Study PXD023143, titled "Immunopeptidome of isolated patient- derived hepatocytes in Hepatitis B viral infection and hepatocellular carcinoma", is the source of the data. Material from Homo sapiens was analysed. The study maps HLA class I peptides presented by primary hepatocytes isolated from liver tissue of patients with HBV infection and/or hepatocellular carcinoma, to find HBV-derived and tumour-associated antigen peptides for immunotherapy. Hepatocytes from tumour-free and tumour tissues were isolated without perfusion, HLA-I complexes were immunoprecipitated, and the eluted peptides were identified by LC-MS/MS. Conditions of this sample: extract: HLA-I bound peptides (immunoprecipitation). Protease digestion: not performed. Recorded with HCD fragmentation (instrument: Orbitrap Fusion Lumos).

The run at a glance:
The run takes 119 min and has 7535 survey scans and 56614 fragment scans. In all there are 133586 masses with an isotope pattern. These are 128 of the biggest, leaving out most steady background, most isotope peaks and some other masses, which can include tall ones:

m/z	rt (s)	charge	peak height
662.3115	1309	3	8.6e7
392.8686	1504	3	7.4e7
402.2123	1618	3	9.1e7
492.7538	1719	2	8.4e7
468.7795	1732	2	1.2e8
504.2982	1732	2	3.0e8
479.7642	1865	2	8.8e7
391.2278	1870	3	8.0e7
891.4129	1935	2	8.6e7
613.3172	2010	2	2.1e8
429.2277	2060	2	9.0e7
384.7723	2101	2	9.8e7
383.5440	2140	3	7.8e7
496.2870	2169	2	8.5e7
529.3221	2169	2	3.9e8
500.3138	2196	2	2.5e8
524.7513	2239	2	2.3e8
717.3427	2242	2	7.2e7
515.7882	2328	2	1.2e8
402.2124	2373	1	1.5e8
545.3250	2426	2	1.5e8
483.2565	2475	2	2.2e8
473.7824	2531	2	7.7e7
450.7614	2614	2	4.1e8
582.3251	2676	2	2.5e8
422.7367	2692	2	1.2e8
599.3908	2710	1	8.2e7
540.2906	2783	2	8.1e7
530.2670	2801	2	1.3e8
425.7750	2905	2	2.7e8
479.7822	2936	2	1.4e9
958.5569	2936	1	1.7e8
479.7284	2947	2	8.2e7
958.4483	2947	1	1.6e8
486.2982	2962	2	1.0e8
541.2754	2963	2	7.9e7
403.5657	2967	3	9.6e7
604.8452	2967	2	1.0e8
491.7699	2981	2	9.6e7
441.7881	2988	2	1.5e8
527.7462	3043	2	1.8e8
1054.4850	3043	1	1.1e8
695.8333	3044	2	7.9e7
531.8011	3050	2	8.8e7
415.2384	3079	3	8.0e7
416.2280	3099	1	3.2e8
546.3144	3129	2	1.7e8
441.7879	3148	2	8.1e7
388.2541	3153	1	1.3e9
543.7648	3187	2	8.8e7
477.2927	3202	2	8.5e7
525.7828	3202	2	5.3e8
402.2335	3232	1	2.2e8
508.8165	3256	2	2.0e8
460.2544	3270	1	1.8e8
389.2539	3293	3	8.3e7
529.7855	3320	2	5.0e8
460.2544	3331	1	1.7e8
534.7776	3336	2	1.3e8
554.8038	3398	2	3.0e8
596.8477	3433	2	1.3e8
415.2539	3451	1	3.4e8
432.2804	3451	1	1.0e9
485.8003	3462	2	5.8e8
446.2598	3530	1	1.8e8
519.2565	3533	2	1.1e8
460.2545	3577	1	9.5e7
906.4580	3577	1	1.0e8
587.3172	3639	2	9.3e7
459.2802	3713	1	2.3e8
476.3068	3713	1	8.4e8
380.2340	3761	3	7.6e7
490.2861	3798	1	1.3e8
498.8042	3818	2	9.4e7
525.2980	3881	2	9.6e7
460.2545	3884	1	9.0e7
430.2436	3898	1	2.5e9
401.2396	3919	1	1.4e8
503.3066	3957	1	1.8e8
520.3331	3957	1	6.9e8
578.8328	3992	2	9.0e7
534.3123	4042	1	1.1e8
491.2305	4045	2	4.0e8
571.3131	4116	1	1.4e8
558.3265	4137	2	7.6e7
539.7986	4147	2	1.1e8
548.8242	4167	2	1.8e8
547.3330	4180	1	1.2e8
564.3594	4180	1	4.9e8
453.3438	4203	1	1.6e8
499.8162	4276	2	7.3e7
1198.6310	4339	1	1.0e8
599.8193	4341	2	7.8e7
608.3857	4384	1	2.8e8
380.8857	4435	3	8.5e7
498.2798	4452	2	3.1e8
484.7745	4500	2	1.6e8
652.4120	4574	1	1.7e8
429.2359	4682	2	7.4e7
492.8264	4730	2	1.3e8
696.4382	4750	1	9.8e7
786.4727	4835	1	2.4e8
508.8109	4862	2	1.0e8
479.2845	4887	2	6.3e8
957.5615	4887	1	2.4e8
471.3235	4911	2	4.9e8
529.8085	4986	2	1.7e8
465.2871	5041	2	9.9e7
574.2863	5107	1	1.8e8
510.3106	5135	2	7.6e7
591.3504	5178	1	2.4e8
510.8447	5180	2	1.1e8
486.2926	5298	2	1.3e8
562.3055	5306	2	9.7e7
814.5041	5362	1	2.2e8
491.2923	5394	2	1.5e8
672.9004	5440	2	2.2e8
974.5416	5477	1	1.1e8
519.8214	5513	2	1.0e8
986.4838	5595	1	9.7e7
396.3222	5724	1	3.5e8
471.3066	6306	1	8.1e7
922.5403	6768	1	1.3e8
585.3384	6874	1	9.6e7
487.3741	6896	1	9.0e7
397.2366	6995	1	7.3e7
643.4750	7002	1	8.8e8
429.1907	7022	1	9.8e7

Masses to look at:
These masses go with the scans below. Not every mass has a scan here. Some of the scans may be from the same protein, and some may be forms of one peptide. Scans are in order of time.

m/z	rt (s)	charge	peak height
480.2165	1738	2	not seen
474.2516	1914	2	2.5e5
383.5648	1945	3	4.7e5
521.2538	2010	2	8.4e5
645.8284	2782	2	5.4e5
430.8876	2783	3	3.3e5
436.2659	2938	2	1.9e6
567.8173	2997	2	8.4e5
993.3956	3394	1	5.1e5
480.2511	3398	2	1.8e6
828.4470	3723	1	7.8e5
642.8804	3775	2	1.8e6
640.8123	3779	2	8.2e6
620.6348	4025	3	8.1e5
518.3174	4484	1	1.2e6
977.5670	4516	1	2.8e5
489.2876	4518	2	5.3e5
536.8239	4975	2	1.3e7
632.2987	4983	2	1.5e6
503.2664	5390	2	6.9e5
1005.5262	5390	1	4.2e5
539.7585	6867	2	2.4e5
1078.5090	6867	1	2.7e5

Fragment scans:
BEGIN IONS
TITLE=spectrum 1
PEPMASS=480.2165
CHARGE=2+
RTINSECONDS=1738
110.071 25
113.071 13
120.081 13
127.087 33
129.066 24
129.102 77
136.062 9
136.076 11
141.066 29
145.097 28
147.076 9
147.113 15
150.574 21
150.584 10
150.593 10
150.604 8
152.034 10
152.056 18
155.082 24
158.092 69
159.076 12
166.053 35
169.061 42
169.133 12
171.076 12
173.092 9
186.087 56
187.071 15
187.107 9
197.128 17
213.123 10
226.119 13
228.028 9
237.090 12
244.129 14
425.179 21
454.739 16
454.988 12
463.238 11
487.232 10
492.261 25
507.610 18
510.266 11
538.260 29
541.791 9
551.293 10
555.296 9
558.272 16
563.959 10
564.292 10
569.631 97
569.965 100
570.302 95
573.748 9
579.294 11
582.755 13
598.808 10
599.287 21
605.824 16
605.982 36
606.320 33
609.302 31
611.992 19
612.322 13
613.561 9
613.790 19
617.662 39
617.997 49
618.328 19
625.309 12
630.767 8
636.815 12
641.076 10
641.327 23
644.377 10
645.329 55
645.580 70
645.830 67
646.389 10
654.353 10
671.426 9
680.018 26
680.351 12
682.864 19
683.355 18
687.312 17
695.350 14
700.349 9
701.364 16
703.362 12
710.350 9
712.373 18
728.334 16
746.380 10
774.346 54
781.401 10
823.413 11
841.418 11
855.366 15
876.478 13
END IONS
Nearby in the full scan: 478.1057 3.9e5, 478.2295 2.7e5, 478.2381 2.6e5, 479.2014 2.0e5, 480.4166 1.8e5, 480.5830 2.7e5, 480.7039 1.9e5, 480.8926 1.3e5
Candidates, best first: {"NASEAHLAM[+15.9949]": 0.99}
From: Double-stranded RNA-specific editase 1 (ADARB1, P78563)
Assignments: 158.092 (a2) | 186.087 (b2) | 774.346 (y7) | 169.061 (b2-NH3) | 166.053 (y1) | 110.071 (imm(H)) | 687.312 (y6) | 558.272 (y5) | 237.090 (y2) | 487.232 (y4) | 710.350 (y7-CH4SO) | 173.092 (y2-CH4SO)

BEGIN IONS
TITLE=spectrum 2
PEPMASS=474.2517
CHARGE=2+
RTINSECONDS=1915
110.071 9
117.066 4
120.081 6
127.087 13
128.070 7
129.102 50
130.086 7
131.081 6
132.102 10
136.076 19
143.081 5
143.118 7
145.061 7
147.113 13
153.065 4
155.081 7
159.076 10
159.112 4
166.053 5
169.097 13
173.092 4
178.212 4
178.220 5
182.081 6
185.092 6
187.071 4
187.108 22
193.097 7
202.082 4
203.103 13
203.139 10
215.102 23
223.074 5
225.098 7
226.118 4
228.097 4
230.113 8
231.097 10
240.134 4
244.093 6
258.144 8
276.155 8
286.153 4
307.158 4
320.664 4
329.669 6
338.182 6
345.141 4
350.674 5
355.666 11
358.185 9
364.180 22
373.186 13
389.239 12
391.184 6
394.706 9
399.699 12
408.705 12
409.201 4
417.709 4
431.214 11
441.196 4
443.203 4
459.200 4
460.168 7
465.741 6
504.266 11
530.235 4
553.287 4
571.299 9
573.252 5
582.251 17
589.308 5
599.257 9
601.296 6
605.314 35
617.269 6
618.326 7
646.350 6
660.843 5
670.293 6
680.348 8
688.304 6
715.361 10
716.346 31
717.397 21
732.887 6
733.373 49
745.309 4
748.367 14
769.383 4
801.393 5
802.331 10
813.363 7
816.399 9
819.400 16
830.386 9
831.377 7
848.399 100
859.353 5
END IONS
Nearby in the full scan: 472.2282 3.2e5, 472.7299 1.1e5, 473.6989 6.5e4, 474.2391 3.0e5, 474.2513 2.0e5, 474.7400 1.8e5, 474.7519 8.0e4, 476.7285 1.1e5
Candidates, best first: {"KAFSHSSAL": 0.95}
From: Zinc finger protein 135 (ZNF135, P52742) (or a close relative)
Assignments: 364.180 (b7-H2O++) | 819.400 (y8) | 748.367 (y7) | 373.186 (b7++) | 408.705 (b8++) | 399.699 (b8-H2O++) | 203.139 (y2) | 132.102 (y1) | 816.399 (b8) | 110.071 (imm(H)) | 571.299 (b5) | 465.741 (p-NH3++) | 120.081 (imm(F)) | 329.669 (b6++) | 601.296 (y6) | 801.393 (y8-H2O) | 553.287 (b5-H2O) | 320.664 (b6-H2O++) | 286.153 (b5++)

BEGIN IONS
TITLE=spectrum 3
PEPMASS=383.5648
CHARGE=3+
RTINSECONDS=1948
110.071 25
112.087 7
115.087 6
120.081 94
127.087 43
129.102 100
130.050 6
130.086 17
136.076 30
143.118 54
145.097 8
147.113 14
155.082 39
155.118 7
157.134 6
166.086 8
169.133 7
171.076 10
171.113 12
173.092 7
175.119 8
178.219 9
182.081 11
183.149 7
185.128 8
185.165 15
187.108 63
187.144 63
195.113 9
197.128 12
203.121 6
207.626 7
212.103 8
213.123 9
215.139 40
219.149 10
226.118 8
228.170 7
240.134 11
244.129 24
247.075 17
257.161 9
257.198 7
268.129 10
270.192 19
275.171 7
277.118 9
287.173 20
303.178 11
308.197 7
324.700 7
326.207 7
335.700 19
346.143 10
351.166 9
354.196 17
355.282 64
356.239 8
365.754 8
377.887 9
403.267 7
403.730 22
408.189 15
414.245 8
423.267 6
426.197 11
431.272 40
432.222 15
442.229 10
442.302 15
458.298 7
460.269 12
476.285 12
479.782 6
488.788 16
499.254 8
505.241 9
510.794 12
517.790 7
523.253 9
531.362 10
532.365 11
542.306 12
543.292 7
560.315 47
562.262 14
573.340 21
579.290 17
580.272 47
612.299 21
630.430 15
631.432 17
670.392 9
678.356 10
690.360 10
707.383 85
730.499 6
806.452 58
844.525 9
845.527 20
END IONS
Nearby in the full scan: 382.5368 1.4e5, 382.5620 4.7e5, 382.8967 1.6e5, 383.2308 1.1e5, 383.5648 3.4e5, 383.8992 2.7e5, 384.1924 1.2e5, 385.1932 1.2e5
Candidates, best first: {"KTLVFEQRK": 0.99}
From: Transmembrane emp24 domain-containing protein 5 (TMED5, Q9Y3A6)
Assignments: 129.102 (y1-H2O) | 120.081 (imm(F)) | 707.383 (y5) | 806.452 (y6) | 560.315 (y4) | 431.272 (y3) | 403.730 (y6++) | 354.196 (y5++) | 130.086 (y1-NH3) | 442.302 (b4) | 147.113 (y1) | 460.269 (y7++) | 510.794 (y8++) | 542.306 (y4-H2O) | 690.360 (y5-NH3) | 377.887 (p-NH3+++) | 213.123 (b2-NH3) | 414.245 (y3-NH3) | 543.292 (y4-NH3) | 207.626 (y3-NH3++) | 326.207 (b3-NH3) | 112.087 (imm(R-NH3))
Likely co-fragmented peptide: AVMDVVKKQK, charge 3, m/z 382.56; its peaks: 171.113 (b2) | 275.171 (y2) | 403.267 (y3) | 531.362 (y4) | 630.430 (y5) | 844.525 (y7)

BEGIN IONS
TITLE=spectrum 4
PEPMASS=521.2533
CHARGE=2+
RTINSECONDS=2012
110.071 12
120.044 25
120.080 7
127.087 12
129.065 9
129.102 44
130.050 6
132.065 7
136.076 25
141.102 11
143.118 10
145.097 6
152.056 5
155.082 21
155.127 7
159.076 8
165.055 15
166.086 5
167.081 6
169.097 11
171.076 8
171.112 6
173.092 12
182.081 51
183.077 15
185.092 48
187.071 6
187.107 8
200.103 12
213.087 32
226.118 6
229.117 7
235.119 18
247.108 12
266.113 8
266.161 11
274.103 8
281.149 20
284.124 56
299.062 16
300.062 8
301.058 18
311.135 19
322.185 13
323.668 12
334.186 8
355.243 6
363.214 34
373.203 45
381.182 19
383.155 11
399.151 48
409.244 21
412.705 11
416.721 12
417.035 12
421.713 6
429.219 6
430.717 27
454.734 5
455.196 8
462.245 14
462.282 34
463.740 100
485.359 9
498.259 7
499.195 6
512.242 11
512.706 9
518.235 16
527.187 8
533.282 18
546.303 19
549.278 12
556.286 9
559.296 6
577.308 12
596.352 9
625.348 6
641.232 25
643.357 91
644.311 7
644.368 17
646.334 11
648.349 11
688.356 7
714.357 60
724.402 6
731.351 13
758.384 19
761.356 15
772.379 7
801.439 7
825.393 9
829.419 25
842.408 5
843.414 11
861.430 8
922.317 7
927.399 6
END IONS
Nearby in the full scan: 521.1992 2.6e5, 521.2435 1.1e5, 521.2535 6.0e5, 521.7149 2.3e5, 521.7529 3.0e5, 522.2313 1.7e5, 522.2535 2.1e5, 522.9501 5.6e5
Candidates, best first: {"DPADPHKVY": 0.99}
From: Interferon regulatory factor 7 (IRF7, Q92985)
Assignments: 463.740 (y8++) | 643.357 (y5) | 284.124 (b3) | 182.081 (y1) | 399.151 (b4) | 185.092 (a2) | 462.282 (internal-PHKV) | 363.214 (internal-PHK) | 213.087 (b2) | 430.717 (b8++) | 136.076 (imm(Y)) | 829.419 (y7) | 409.244 (y3) | 281.149 (y2) | 758.384 (y6) | 381.182 (b7++) | 546.303 (y4) | 235.119 (internal-PH) | 518.235 (internal-PADPH) | 761.356 (b7) | 322.185 (y5++) | 110.071 (imm(H)) | 266.161 (internal-HK) | 646.334 (internal-PADPHK) | 169.097 (internal-PA) | 141.102 (internal-PA-CO) | 266.113 (b3-H2O) | 159.076 (internal-AD-CO) | 421.713 (b8-H2O++) | 187.071 (internal-AD) | 454.734 (y8-H2O++) | 842.408 (b8-H2O)

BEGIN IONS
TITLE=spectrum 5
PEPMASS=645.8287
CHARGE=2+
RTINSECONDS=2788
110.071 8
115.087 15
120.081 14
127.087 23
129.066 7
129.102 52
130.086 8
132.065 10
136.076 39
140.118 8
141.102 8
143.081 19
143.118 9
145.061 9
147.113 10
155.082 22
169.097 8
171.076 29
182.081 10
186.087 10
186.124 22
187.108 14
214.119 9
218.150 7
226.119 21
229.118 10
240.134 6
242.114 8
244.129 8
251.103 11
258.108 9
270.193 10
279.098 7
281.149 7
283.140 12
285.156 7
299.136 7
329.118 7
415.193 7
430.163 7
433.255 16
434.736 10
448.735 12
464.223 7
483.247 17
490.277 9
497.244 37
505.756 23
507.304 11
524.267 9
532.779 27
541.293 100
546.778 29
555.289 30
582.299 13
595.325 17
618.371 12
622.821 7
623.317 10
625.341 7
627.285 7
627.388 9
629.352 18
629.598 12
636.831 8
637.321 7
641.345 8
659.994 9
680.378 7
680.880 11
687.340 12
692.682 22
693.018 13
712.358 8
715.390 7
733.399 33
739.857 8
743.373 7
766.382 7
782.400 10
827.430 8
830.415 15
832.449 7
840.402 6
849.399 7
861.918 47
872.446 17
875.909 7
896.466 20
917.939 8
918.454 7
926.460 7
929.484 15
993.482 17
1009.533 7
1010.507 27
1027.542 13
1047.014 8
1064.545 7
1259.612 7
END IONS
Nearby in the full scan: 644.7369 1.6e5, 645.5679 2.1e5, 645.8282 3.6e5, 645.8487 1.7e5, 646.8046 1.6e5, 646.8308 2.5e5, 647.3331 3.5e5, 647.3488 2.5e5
Candidates, best first: {"RLYGKDYNVY": 0.99}
From: Ectonucleoside triphosphate diphosphohydrolase 1 (ENTPD1, P49961)
Assignments: 136.076 (imm(Y)) | 497.244 (b8-NH3++) | 733.399 (b6) | 555.289 (b9++) | 546.778 (b9-NH3++) | 1010.507 (b8) | 505.756 (b8++) | 896.466 (b7) | 993.482 (b8-NH3) | 433.255 (b3) | 448.735 (b7++) | 618.371 (b5) | 182.081 (y1) | 270.193 (b2) | 490.277 (b4) | 281.149 (y2) | 715.390 (b6-H2O)

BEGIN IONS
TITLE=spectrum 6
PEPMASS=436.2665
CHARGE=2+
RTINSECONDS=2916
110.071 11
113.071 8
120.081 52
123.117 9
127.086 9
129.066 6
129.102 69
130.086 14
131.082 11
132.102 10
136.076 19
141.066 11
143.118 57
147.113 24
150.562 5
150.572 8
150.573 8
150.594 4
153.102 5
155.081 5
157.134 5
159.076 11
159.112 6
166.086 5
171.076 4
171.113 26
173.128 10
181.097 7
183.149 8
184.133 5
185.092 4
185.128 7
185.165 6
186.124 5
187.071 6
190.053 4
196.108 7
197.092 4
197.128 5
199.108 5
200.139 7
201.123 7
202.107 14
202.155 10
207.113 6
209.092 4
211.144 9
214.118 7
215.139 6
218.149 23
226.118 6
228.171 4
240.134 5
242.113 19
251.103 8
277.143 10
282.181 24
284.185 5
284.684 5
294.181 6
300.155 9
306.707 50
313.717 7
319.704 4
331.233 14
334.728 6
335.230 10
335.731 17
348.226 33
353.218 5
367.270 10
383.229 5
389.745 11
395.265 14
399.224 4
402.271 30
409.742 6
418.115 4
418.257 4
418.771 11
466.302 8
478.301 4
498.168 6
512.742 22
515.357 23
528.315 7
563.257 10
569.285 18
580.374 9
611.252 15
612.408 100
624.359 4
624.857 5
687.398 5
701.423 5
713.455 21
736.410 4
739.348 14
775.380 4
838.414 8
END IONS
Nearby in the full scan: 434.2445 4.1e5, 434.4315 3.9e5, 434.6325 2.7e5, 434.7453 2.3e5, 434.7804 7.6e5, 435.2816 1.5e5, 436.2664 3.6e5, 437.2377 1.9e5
Candidates, best first: {"GTTPLAIAK": 0.99}
From: Ankyrin-1 (ANK1, P16157)
Assignments: 612.408 (y6) | 129.102 (y1-H2O) | 306.707 (y6++) | 348.226 (y7-H2O++) | 402.271 (y4) | 282.181 (internal-PLA) | 147.113 (y1) | 515.357 (y5) | 218.149 (y2) | 713.455 (y7) | 242.113 (b3-H2O) | 130.086 (y1-NH3) | 395.265 (internal-PLAI) | 331.233 (y3) | 141.066 (b2-H2O) | 131.082 (a2) | 159.076 (b2) | 300.155 (internal-TTP) | 466.302 (internal-PLAIA) | 201.123 (y2-NH3) | 200.139 (y2-H2O) | 383.229 (internal-TPLA)

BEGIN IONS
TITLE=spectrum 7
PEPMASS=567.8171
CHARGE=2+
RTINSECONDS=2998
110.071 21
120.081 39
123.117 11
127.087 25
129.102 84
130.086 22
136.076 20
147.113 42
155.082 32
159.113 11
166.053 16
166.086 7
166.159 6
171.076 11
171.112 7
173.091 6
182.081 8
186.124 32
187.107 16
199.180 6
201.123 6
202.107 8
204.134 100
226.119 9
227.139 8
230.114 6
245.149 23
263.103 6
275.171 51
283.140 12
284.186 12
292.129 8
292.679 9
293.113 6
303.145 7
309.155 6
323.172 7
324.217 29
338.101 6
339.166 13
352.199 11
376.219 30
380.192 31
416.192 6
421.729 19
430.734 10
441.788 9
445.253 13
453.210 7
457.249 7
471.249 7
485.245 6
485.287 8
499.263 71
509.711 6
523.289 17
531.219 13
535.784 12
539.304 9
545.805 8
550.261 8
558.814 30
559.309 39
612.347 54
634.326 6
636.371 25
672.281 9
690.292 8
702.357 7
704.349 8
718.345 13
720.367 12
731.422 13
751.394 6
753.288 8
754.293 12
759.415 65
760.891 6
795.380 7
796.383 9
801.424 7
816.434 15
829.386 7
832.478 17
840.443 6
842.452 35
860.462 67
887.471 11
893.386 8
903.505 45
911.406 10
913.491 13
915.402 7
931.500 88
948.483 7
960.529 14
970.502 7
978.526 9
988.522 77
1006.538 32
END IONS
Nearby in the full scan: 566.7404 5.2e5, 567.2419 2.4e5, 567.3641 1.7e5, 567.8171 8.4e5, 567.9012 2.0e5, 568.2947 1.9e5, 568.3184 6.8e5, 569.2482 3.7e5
Candidates, best first: {"RVQDIFTAGK": 0.99}
From: Large neutral amino acids transporter small subunit 2 (SLC7A8, Q9UHI5)
Assignments: 204.134 (y2) | 931.500 (b8) | 129.102 (y1-H2O) | 988.522 (b9) | 499.263 (b4) | 860.462 (b7) | 759.415 (b6) | 612.347 (b5) | 275.171 (y3) | 903.505 (a8) | 147.113 (y1) | 559.309 (p-NH3++) | 120.081 (imm(F)) | 842.452 (b7-H2O) | 186.124 (y2-H2O) | 155.082 (internal-TA-H2O) | 558.814 (p-H2O++) | 376.219 (y4) | 636.371 (y6) | 130.086 (y1-NH3) | 421.729 (b7-H2O++) | 523.289 (y5) | 187.107 (y2-NH3) | 960.529 (a9) | 731.422 (a6) | 913.491 (b8-H2O) | 430.734 (b7++) | 978.526 (y9) | 457.249 (b8-H2O++) | 970.502 (b9-H2O) | 230.114 (internal-TAG) | 173.091 (internal-TA) | 751.394 (y7)

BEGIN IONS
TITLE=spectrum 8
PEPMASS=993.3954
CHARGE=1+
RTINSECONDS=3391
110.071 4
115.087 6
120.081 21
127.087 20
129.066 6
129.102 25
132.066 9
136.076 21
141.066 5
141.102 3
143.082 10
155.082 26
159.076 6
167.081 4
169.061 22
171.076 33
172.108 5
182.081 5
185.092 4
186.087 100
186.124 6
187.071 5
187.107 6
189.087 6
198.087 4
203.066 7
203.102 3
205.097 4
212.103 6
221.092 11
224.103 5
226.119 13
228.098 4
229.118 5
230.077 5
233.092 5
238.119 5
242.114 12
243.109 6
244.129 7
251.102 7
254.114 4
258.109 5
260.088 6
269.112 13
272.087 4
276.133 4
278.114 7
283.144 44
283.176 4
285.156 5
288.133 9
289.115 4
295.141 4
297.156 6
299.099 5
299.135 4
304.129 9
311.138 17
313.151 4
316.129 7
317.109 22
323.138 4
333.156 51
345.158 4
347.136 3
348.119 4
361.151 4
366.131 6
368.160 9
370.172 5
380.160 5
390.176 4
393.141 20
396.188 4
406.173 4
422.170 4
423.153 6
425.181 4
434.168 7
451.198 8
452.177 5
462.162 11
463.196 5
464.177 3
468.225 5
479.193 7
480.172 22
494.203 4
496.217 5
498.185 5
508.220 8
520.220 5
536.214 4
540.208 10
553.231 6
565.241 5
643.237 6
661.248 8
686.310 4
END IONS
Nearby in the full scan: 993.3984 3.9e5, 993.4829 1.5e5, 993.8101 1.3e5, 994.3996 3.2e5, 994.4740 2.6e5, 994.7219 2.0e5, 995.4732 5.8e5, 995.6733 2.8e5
Candidates, best first: {"GQFYGGDSY": 0.99}
From: Gelsolin (GSN, P06396)
Assignments: 186.087 (b2) | 333.156 (b3) | 480.172 (y5-H2O) | 317.109 (internal-GGDS) | 120.081 (imm(F)) | 136.076 (imm(Y)) | 393.141 (internal-YGGD) | 269.112 (y2) | 368.160 (internal-FYG) | 661.248 (y6) | 479.193 (b4-NH3) | 251.102 (y2-H2O) | 278.114 (internal-YGG) | 423.153 (y4-H2O) | 260.088 (internal-GDS) | 643.237 (y6-H2O) | 366.131 (y3-H2O) | 553.231 (b5) | 498.185 (y5) | 468.225 (a4) | 496.217 (b4) | 230.077 (internal-GGD) | 182.081 (y1) | 536.214 (b5-NH3) | 425.181 (internal-FYGG)

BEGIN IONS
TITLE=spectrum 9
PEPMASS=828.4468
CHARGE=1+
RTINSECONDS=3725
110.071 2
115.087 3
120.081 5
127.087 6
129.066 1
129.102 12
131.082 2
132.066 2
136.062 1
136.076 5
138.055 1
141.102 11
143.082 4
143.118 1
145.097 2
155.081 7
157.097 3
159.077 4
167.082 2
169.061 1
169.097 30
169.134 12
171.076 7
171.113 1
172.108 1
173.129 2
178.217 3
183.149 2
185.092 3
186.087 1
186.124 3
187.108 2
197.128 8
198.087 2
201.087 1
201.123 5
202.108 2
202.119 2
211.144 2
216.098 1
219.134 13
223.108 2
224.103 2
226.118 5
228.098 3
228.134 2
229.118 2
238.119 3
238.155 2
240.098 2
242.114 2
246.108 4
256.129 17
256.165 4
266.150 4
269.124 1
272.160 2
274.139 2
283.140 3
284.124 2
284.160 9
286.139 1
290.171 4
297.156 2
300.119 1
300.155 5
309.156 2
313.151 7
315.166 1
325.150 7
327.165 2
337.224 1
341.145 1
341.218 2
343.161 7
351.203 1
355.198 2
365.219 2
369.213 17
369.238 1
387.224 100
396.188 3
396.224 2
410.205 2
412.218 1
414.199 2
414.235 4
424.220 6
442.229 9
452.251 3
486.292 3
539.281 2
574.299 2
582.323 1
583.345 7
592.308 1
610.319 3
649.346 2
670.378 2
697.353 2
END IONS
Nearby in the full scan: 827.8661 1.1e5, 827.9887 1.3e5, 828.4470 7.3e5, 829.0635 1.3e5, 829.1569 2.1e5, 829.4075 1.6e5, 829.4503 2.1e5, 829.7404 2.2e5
Candidates, best first: {"SASPVPASL": 0.99}
From: Double-stranded RNA-specific editase 1 (ADARB1, P78563)
Assignments: 387.224 (y4) | 169.097 (internal-PA) | 369.213 (y4-H2O) | 256.129 (internal-ASP) | 219.134 (y2) | 169.134 (internal-PV-CO) | 141.102 (internal-PA-CO) | 284.160 (internal-SPV) | 442.229 (b5) | 197.128 (internal-PV) | 343.161 (b4) | 583.345 (y6) | 325.150 (b4-H2O) | 424.220 (b5-H2O) | 201.123 (y2-H2O) | 414.235 (a5) | 290.171 (y3) | 159.077 (b2) | 266.150 (internal-SPV-H2O) | 246.108 (b3) | 185.092 (internal-SP) | 452.251 (internal-PVPAS) | 486.292 (y5) | 238.119 (internal-ASP-H2O) | 610.319 (b7) | 157.097 (internal-SP-CO) | 365.219 (internal-PVPA) | 272.160 (y3-H2O) | 697.353 (b8) | 355.198 (internal-ASPV) | 670.378 (y7) | 167.082 (internal-SP-H2O) | 131.082 (a2) | 539.281 (b6) | 582.323 (a7) | 592.308 (b7-H2O) | 315.166 (a4)

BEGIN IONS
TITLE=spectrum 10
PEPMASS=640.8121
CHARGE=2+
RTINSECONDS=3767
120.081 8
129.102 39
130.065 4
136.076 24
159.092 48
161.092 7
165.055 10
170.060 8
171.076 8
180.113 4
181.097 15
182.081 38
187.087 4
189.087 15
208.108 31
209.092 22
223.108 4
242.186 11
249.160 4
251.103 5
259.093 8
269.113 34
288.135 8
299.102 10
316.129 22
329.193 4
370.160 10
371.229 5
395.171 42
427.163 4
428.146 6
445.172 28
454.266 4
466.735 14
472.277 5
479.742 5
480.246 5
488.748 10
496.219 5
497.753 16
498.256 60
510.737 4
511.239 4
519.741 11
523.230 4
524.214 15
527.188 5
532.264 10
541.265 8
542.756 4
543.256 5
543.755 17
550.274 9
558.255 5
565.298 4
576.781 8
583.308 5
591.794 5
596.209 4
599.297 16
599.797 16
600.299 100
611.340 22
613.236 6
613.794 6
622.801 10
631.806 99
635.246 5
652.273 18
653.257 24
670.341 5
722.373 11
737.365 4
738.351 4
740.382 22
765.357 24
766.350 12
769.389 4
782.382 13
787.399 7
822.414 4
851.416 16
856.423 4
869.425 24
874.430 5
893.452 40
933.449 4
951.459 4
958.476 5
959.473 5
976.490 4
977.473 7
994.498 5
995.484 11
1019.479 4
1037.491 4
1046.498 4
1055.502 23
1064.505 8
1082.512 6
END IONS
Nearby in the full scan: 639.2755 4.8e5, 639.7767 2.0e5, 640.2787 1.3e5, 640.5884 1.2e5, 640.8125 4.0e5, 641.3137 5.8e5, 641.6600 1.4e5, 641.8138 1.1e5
Candidates, best first: {"QPWEEIKTSY": 0.99}
From: Ectonucleoside triphosphate diphosphohydrolase 1 (ENTPD1, P49961)
Assignments: 631.806 (p-H2O++) | 498.256 (y4) | 159.092 (imm(W)) | 395.171 (b3-NH3) | 893.452 (b7-H2O) | 182.081 (y1) | 269.113 (y2) | 208.108 (b2-H2O) | 445.172 (internal-WEE) | 136.076 (imm(Y)) | 765.357 (b6-H2O) | 653.257 (b5-NH3) | 869.425 (y7) | 1055.502 (y8) | 209.092 (b2-NH3) | 316.129 (internal-WE) | 611.340 (y5) | 740.382 (y6) | 652.273 (b5-H2O) | 851.416 (y7-H2O) | 497.753 (b8-H2O++) | 524.214 (b4-NH3) | 189.087 (internal-TS) | 995.484 (b8-NH3) | 519.741 (y8-NH3++) | 722.373 (y6-H2O) | 242.186 (internal-IK) | 370.160 (y3) | 550.274 (b9++) | 259.093 (internal-EE) | 541.265 (b9-H2O++) | 288.135 (internal-WE-CO) | 576.781 (y9++) | 171.076 (internal-TS-H2O) | 161.092 (internal-TS-CO) | 1082.512 (b9-NH3) | 480.246 (y4-H2O) | 371.229 (internal-EIK) | 558.255 (internal-WEEI) | 994.498 (b8-H2O) | 472.277 (internal-EIKT) | 251.103 (y2-H2O) | 523.230 (b4-H2O) | 427.163 (internal-WEE-H2O) | 1037.491 (y8-H2O)

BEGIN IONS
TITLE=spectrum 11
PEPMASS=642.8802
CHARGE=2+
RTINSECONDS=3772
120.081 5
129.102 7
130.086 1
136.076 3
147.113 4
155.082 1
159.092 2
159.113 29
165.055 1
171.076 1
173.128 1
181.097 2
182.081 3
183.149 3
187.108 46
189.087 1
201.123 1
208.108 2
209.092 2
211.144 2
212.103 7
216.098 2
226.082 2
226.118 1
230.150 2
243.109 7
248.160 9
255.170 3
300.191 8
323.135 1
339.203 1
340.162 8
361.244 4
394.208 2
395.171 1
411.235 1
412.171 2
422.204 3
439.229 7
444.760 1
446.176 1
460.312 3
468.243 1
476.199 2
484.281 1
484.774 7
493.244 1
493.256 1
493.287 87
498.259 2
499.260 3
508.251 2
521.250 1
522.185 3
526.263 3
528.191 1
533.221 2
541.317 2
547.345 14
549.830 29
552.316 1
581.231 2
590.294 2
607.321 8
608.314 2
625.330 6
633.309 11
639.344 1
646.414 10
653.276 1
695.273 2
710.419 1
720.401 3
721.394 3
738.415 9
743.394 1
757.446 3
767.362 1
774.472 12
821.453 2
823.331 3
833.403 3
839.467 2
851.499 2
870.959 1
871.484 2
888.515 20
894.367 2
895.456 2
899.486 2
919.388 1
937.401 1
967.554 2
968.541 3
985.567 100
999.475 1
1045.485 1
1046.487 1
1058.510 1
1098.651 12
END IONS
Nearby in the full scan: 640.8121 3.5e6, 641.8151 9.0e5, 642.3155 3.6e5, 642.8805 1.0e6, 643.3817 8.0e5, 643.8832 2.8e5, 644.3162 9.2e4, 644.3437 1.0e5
Candidates, best first: {"SVLPNQVSVITK": 0.99}
From: Little elongation complex subunit 1 (ICE1, Q9Y2F5)
Assignments: 985.567 (y9) | 493.287 (y9++) | 187.108 (b2) | 159.113 (a2) | 549.830 (y10++) | 888.515 (y8) | 547.345 (y5) | 774.472 (y7) | 1098.651 (y10) | 646.414 (y6) | 248.160 (y2) | 738.415 (b7) | 300.191 (b3) | 340.162 (internal-PNQ) | 484.774 (y9-NH3++) | 212.103 (internal-PN) | 129.102 (y1-H2O) | 243.109 (internal-NQ) | 439.229 (internal-PNQV) | 625.330 (internal-PNQVSV) | 361.244 (y3) | 147.113 (y1) | 968.541 (y9-NH3) | 183.149 (internal-LP-CO) | 720.401 (b7-H2O) | 460.312 (y4) | 721.394 (b7-NH3) | 526.263 (internal-PNQVS) | 757.446 (y7-NH3) | 871.484 (y8-NH3) | 211.144 (internal-LP) | 230.150 (y2-H2O) | 967.554 (y9-H2O) | 541.317 (y10-NH3++) | 484.281 (y9-H2O++) | 639.344 (b6) | 710.419 (a7) | 444.760 (y8++) | 130.086 (y1-NH3)

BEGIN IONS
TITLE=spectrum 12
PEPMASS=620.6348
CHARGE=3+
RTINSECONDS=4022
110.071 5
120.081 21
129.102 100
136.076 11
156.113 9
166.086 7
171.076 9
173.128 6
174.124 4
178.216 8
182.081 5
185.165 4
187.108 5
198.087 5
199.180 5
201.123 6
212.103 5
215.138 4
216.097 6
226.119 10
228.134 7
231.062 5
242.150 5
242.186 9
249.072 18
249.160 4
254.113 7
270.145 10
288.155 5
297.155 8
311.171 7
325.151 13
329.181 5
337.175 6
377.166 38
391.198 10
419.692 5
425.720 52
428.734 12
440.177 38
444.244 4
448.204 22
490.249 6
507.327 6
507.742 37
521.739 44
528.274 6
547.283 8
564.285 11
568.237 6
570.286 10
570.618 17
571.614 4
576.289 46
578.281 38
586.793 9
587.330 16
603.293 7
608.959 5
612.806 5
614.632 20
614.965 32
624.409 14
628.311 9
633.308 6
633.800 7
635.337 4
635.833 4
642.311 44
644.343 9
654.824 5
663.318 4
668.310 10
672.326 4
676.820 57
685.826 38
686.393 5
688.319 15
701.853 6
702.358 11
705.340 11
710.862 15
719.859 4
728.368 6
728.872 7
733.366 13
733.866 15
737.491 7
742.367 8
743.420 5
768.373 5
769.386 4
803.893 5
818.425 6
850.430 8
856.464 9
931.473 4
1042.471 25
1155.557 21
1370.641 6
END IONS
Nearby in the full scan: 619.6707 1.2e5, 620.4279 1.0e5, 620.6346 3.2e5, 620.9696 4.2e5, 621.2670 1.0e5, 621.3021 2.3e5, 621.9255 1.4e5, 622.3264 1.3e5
Candidates, best first: {"KKDFEYCQLQSKVED": 0.85}
From: Myosin-3 (MYH3, P11055)
Assignments: 129.102 (b2++) | 676.820 (b11-H2O++) | 521.739 (b8++) | 642.311 (b10++) | 685.826 (b11++) | 578.281 (b9++) | 614.965 (p-NH3+++) | 1042.471 (b8) | 120.081 (imm(F)) | 1155.557 (b9) | 614.632 (p-H2O+++) | 688.319 (y6-NH3) | 705.340 (y6) | 136.076 (imm(Y)) | 391.198 (internal-KDF) | 311.171 (internal-LQS-H2O) | 633.800 (b10-NH3++) | 1370.641 (b11) | 633.308 (b10-H2O++) | 490.249 (y4) | 818.425 (y7) | 329.181 (internal-LQS) | 444.244 (internal-SKVE)

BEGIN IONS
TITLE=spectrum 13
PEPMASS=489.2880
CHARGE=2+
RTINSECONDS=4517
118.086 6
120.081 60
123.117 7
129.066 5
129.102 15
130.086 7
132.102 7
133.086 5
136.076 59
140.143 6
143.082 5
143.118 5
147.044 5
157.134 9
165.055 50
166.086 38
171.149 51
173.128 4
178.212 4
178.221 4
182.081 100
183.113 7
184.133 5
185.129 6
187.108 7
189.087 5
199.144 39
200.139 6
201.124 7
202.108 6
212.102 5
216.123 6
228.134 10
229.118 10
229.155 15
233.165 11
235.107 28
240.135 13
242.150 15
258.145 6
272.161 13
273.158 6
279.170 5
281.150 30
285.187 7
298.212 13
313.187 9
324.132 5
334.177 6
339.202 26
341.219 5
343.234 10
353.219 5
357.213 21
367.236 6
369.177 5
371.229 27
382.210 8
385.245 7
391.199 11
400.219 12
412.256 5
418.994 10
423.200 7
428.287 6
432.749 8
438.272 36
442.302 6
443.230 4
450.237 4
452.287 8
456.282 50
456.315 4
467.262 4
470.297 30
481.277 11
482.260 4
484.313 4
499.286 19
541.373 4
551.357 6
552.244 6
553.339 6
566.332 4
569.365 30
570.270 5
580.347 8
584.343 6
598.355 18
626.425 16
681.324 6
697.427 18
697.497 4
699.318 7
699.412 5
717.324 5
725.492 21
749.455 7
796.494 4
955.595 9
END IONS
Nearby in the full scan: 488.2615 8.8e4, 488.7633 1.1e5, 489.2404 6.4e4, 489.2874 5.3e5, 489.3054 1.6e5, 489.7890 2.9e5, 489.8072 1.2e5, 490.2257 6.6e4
Candidates, best first: {"VVVSAIQVY": 0.99}
From: Transmembrane emp24 domain-containing protein 5 (TMED5, Q9Y3A6)
Assignments: 182.081 (y1) | 136.076 (imm(Y)) | 171.149 (a2) | 456.282 (b5) | 199.144 (b2) | 438.272 (b5-H2O) | 281.150 (y2) | 569.365 (b6) | 371.229 (internal-VSAI) | 357.213 (internal-VVSA) | 697.427 (b7) | 240.135 (internal-VSA-H2O) | 272.161 (internal-SAI) | 298.212 (b3) | 400.219 (internal-SAIQ) | 391.199 (y3-H2O) | 313.187 (internal-AIQ) | 385.245 (b4) | 367.236 (b4-H2O) | 258.145 (internal-VSA) | 428.287 (a5) | 551.357 (b6-H2O) | 412.256 (internal-AIQV) | 341.219 (internal-IQV) | 541.373 (a6) | 796.494 (b8)

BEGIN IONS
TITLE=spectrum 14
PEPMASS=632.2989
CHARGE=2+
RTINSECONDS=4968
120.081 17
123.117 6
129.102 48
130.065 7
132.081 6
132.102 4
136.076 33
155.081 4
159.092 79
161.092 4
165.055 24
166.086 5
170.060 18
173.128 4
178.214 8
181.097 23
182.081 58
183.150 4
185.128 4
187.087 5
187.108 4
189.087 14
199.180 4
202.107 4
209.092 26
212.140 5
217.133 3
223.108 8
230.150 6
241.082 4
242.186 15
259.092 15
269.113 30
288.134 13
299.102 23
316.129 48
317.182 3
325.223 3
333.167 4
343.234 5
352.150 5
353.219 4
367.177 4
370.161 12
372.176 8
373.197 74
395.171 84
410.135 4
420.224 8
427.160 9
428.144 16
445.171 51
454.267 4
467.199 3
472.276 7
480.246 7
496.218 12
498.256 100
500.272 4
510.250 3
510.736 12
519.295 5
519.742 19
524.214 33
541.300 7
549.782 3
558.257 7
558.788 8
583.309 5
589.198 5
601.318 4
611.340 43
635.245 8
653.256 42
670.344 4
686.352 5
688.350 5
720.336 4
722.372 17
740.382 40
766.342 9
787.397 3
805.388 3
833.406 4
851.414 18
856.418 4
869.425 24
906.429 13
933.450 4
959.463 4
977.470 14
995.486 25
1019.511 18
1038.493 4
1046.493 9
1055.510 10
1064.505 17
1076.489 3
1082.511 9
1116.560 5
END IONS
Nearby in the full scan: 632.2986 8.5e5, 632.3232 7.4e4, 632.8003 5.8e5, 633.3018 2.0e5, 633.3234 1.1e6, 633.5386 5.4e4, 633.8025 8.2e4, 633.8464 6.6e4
Compared with scan 10, this peptide measures about 17.03 Da lighter. Recurring here: that scan's y1, y2, y3, y4, y5, y6, y7 and y8.
Candidates, best first: {"[-17.0265]-QPWEEIKTSY": 0.99}
From: Ectonucleoside triphosphate diphosphohydrolase 1 (ENTPD1, P49961)
Assignments: 498.256 (y4) | 395.171 (b3) | 159.092 (imm(W)) | 182.081 (y1) | 445.171 (internal-WEE) | 316.129 (internal-WE) | 611.340 (y5) | 653.256 (b5) | 740.382 (y6) | 524.214 (b4) | 136.076 (imm(Y)) | 269.113 (y2) | 209.092 (b2) | 995.486 (b8) | 869.425 (y7) | 181.097 (a2) | 519.742 (y8-NH3++) | 851.414 (y7-H2O) | 722.372 (y6-H2O) | 1064.505 (b9-H2O) | 259.092 (internal-EE) | 242.186 (internal-IK) | 977.470 (b8-H2O) | 189.087 (internal-TS) | 288.134 (internal-WE-CO) | 496.218 (a4) | 370.161 (y3) | 1055.510 (y8) | 766.342 (b6) | 1082.511 (b9) | 427.160 (internal-WEE-H2O) | 635.245 (b5-H2O) | 372.176 (internal-EEI) | 472.276 (internal-EIKT) | 558.257 (internal-WEEI) | 480.246 (y4-H2O) | 230.150 (internal-KT) | 343.234 (internal-IKT) | 212.140 (internal-KT-H2O) | 352.150 (y3-H2O) | 241.082 (internal-EE-H2O) | 161.092 (internal-TS-CO) | 500.272 (internal-EEIK) | 367.177 (a3) | 317.182 (internal-KTS) | 325.223 (internal-IKT-H2O)

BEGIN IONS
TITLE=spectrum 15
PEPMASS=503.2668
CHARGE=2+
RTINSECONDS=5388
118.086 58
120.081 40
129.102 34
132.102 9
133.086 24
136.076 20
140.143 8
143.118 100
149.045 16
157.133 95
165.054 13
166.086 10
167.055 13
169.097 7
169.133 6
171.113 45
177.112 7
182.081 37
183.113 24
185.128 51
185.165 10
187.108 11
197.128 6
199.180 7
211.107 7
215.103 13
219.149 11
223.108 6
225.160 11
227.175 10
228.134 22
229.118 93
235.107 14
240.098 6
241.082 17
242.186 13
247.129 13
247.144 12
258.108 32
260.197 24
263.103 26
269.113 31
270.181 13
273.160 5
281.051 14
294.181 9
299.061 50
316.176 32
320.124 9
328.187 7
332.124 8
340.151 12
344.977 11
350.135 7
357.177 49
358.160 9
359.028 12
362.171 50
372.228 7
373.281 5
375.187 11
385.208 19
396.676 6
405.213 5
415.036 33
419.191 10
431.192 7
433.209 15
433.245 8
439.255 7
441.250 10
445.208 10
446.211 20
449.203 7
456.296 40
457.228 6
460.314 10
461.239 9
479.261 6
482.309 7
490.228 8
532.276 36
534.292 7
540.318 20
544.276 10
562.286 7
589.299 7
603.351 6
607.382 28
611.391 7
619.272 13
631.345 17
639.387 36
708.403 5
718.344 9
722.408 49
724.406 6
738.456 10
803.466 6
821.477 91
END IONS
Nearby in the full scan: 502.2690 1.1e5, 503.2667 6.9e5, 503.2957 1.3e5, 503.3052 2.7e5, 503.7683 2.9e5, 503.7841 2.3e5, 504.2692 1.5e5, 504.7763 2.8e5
Candidates, best first: {"GLVDFVQEV": 0.99}
From: Long-chain fatty acid transport protein 2 (SLC27A2, O14975)
Assignments: 143.118 (a2) | 229.118 (y2-H2O) | 118.086 (y1) | 362.171 (internal-VDF) | 357.177 (y3-H2O) | 171.113 (b2) | 120.081 (imm(F)) | 532.276 (b5) | 385.208 (b4) | 631.345 (b6) | 270.181 (b3) | 247.129 (y2) | 242.186 (a3) | 375.187 (y3) | 461.239 (internal-VDFV) | 718.344 (y6-H2O) | 358.160 (y3-NH3) | 490.228 (internal-DFVQ) | 328.187 (internal-LVD) | 603.351 (a6) | 457.228 (y4-NH3)

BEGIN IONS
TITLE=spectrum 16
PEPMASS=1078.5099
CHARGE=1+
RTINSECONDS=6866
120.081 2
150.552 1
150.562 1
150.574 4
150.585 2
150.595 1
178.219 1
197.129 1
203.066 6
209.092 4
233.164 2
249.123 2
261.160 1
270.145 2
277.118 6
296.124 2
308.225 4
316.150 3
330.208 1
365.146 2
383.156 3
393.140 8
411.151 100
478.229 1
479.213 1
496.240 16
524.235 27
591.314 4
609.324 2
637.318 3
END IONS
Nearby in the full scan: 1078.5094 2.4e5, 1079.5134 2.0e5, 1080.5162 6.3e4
Candidates, best first: {"[-17.0265]-QPSDLIFEF": 0.99}
From: ETS-related transcription factor Elf-4 (ELF4, Q99607)
Assignments: 411.151 (b4) | 524.235 (b5) | 496.240 (a5) | 393.140 (b4-H2O) | 203.066 (internal-SD) | 277.118 (y2-H2O) | 209.092 (b2) | 637.318 (b6) | 316.150 (internal-SDL) | 383.156 (a4) | 233.164 (internal-IF-CO) | 296.124 (b3) | 609.324 (a6) | 120.081 (imm(F)) | 261.160 (internal-IF)

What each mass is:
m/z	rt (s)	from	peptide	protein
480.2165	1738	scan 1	NASEAHLAM[+15.9949]	ADARB1
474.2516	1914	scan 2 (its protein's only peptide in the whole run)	KAFSHSSAL	ZNF135 (or a close relative) (rests on one peptide)
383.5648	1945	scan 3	KTLVFEQRK	TMED5
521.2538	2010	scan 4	DPADPHKVY	IRF7
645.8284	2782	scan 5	RLYGKDYNVY	ENTPD1
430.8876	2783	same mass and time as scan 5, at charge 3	RLYGKDYNVY	ENTPD1
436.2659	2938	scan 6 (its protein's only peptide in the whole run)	GTTPLAIAK	ANK1 (rests on one peptide)
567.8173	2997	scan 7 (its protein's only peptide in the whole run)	RVQDIFTAGK	SLC7A8 (rests on one peptide)
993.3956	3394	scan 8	GQFYGGDSY	GSN
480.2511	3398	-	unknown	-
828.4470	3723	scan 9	SASPVPASL	ADARB1
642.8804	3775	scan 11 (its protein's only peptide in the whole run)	SVLPNQVSVITK	ICE1 (rests on one peptide)
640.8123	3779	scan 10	QPWEEIKTSY	ENTPD1
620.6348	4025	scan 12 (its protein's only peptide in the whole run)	KKDFEYCQLQSKVED	MYH3 (rests on one peptide)
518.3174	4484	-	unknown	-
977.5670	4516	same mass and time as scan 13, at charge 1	VVVSAIQVY	TMED5
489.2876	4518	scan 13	VVVSAIQVY	TMED5
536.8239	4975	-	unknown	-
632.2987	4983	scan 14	[-17.0265]-QPWEEIKTSY	ENTPD1
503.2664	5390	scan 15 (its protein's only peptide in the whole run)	GLVDFVQEV	SLC27A2 (rests on one peptide)
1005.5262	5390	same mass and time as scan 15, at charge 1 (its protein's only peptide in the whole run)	GLVDFVQEV	SLC27A2 (rests on one peptide)
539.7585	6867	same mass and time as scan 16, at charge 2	[-17.0265]-QPSDLIFEF	ELF4
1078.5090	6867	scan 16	[-17.0265]-QPSDLIFEF	ELF4

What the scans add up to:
- Scans 1 and 9: 2 peptides of Double-stranded RNA-specific editase 1 (ADARB1, P78563). These scans cover residues 147-155 and 209-217 of its 741 residues.
- Scans 3 and 13: 2 peptides of Transmembrane emp24 domain-containing protein 5 (TMED5, Q9Y3A6). These scans cover residues 82-90 and 207-215 of its 229 residues.
- Scans 5, 10 and 14: 2 peptides of Ectonucleoside triphosphate diphosphohydrolase 1 (ENTPD1, P49961). These scans cover residues 240-249 and 392-401 of its 510 residues.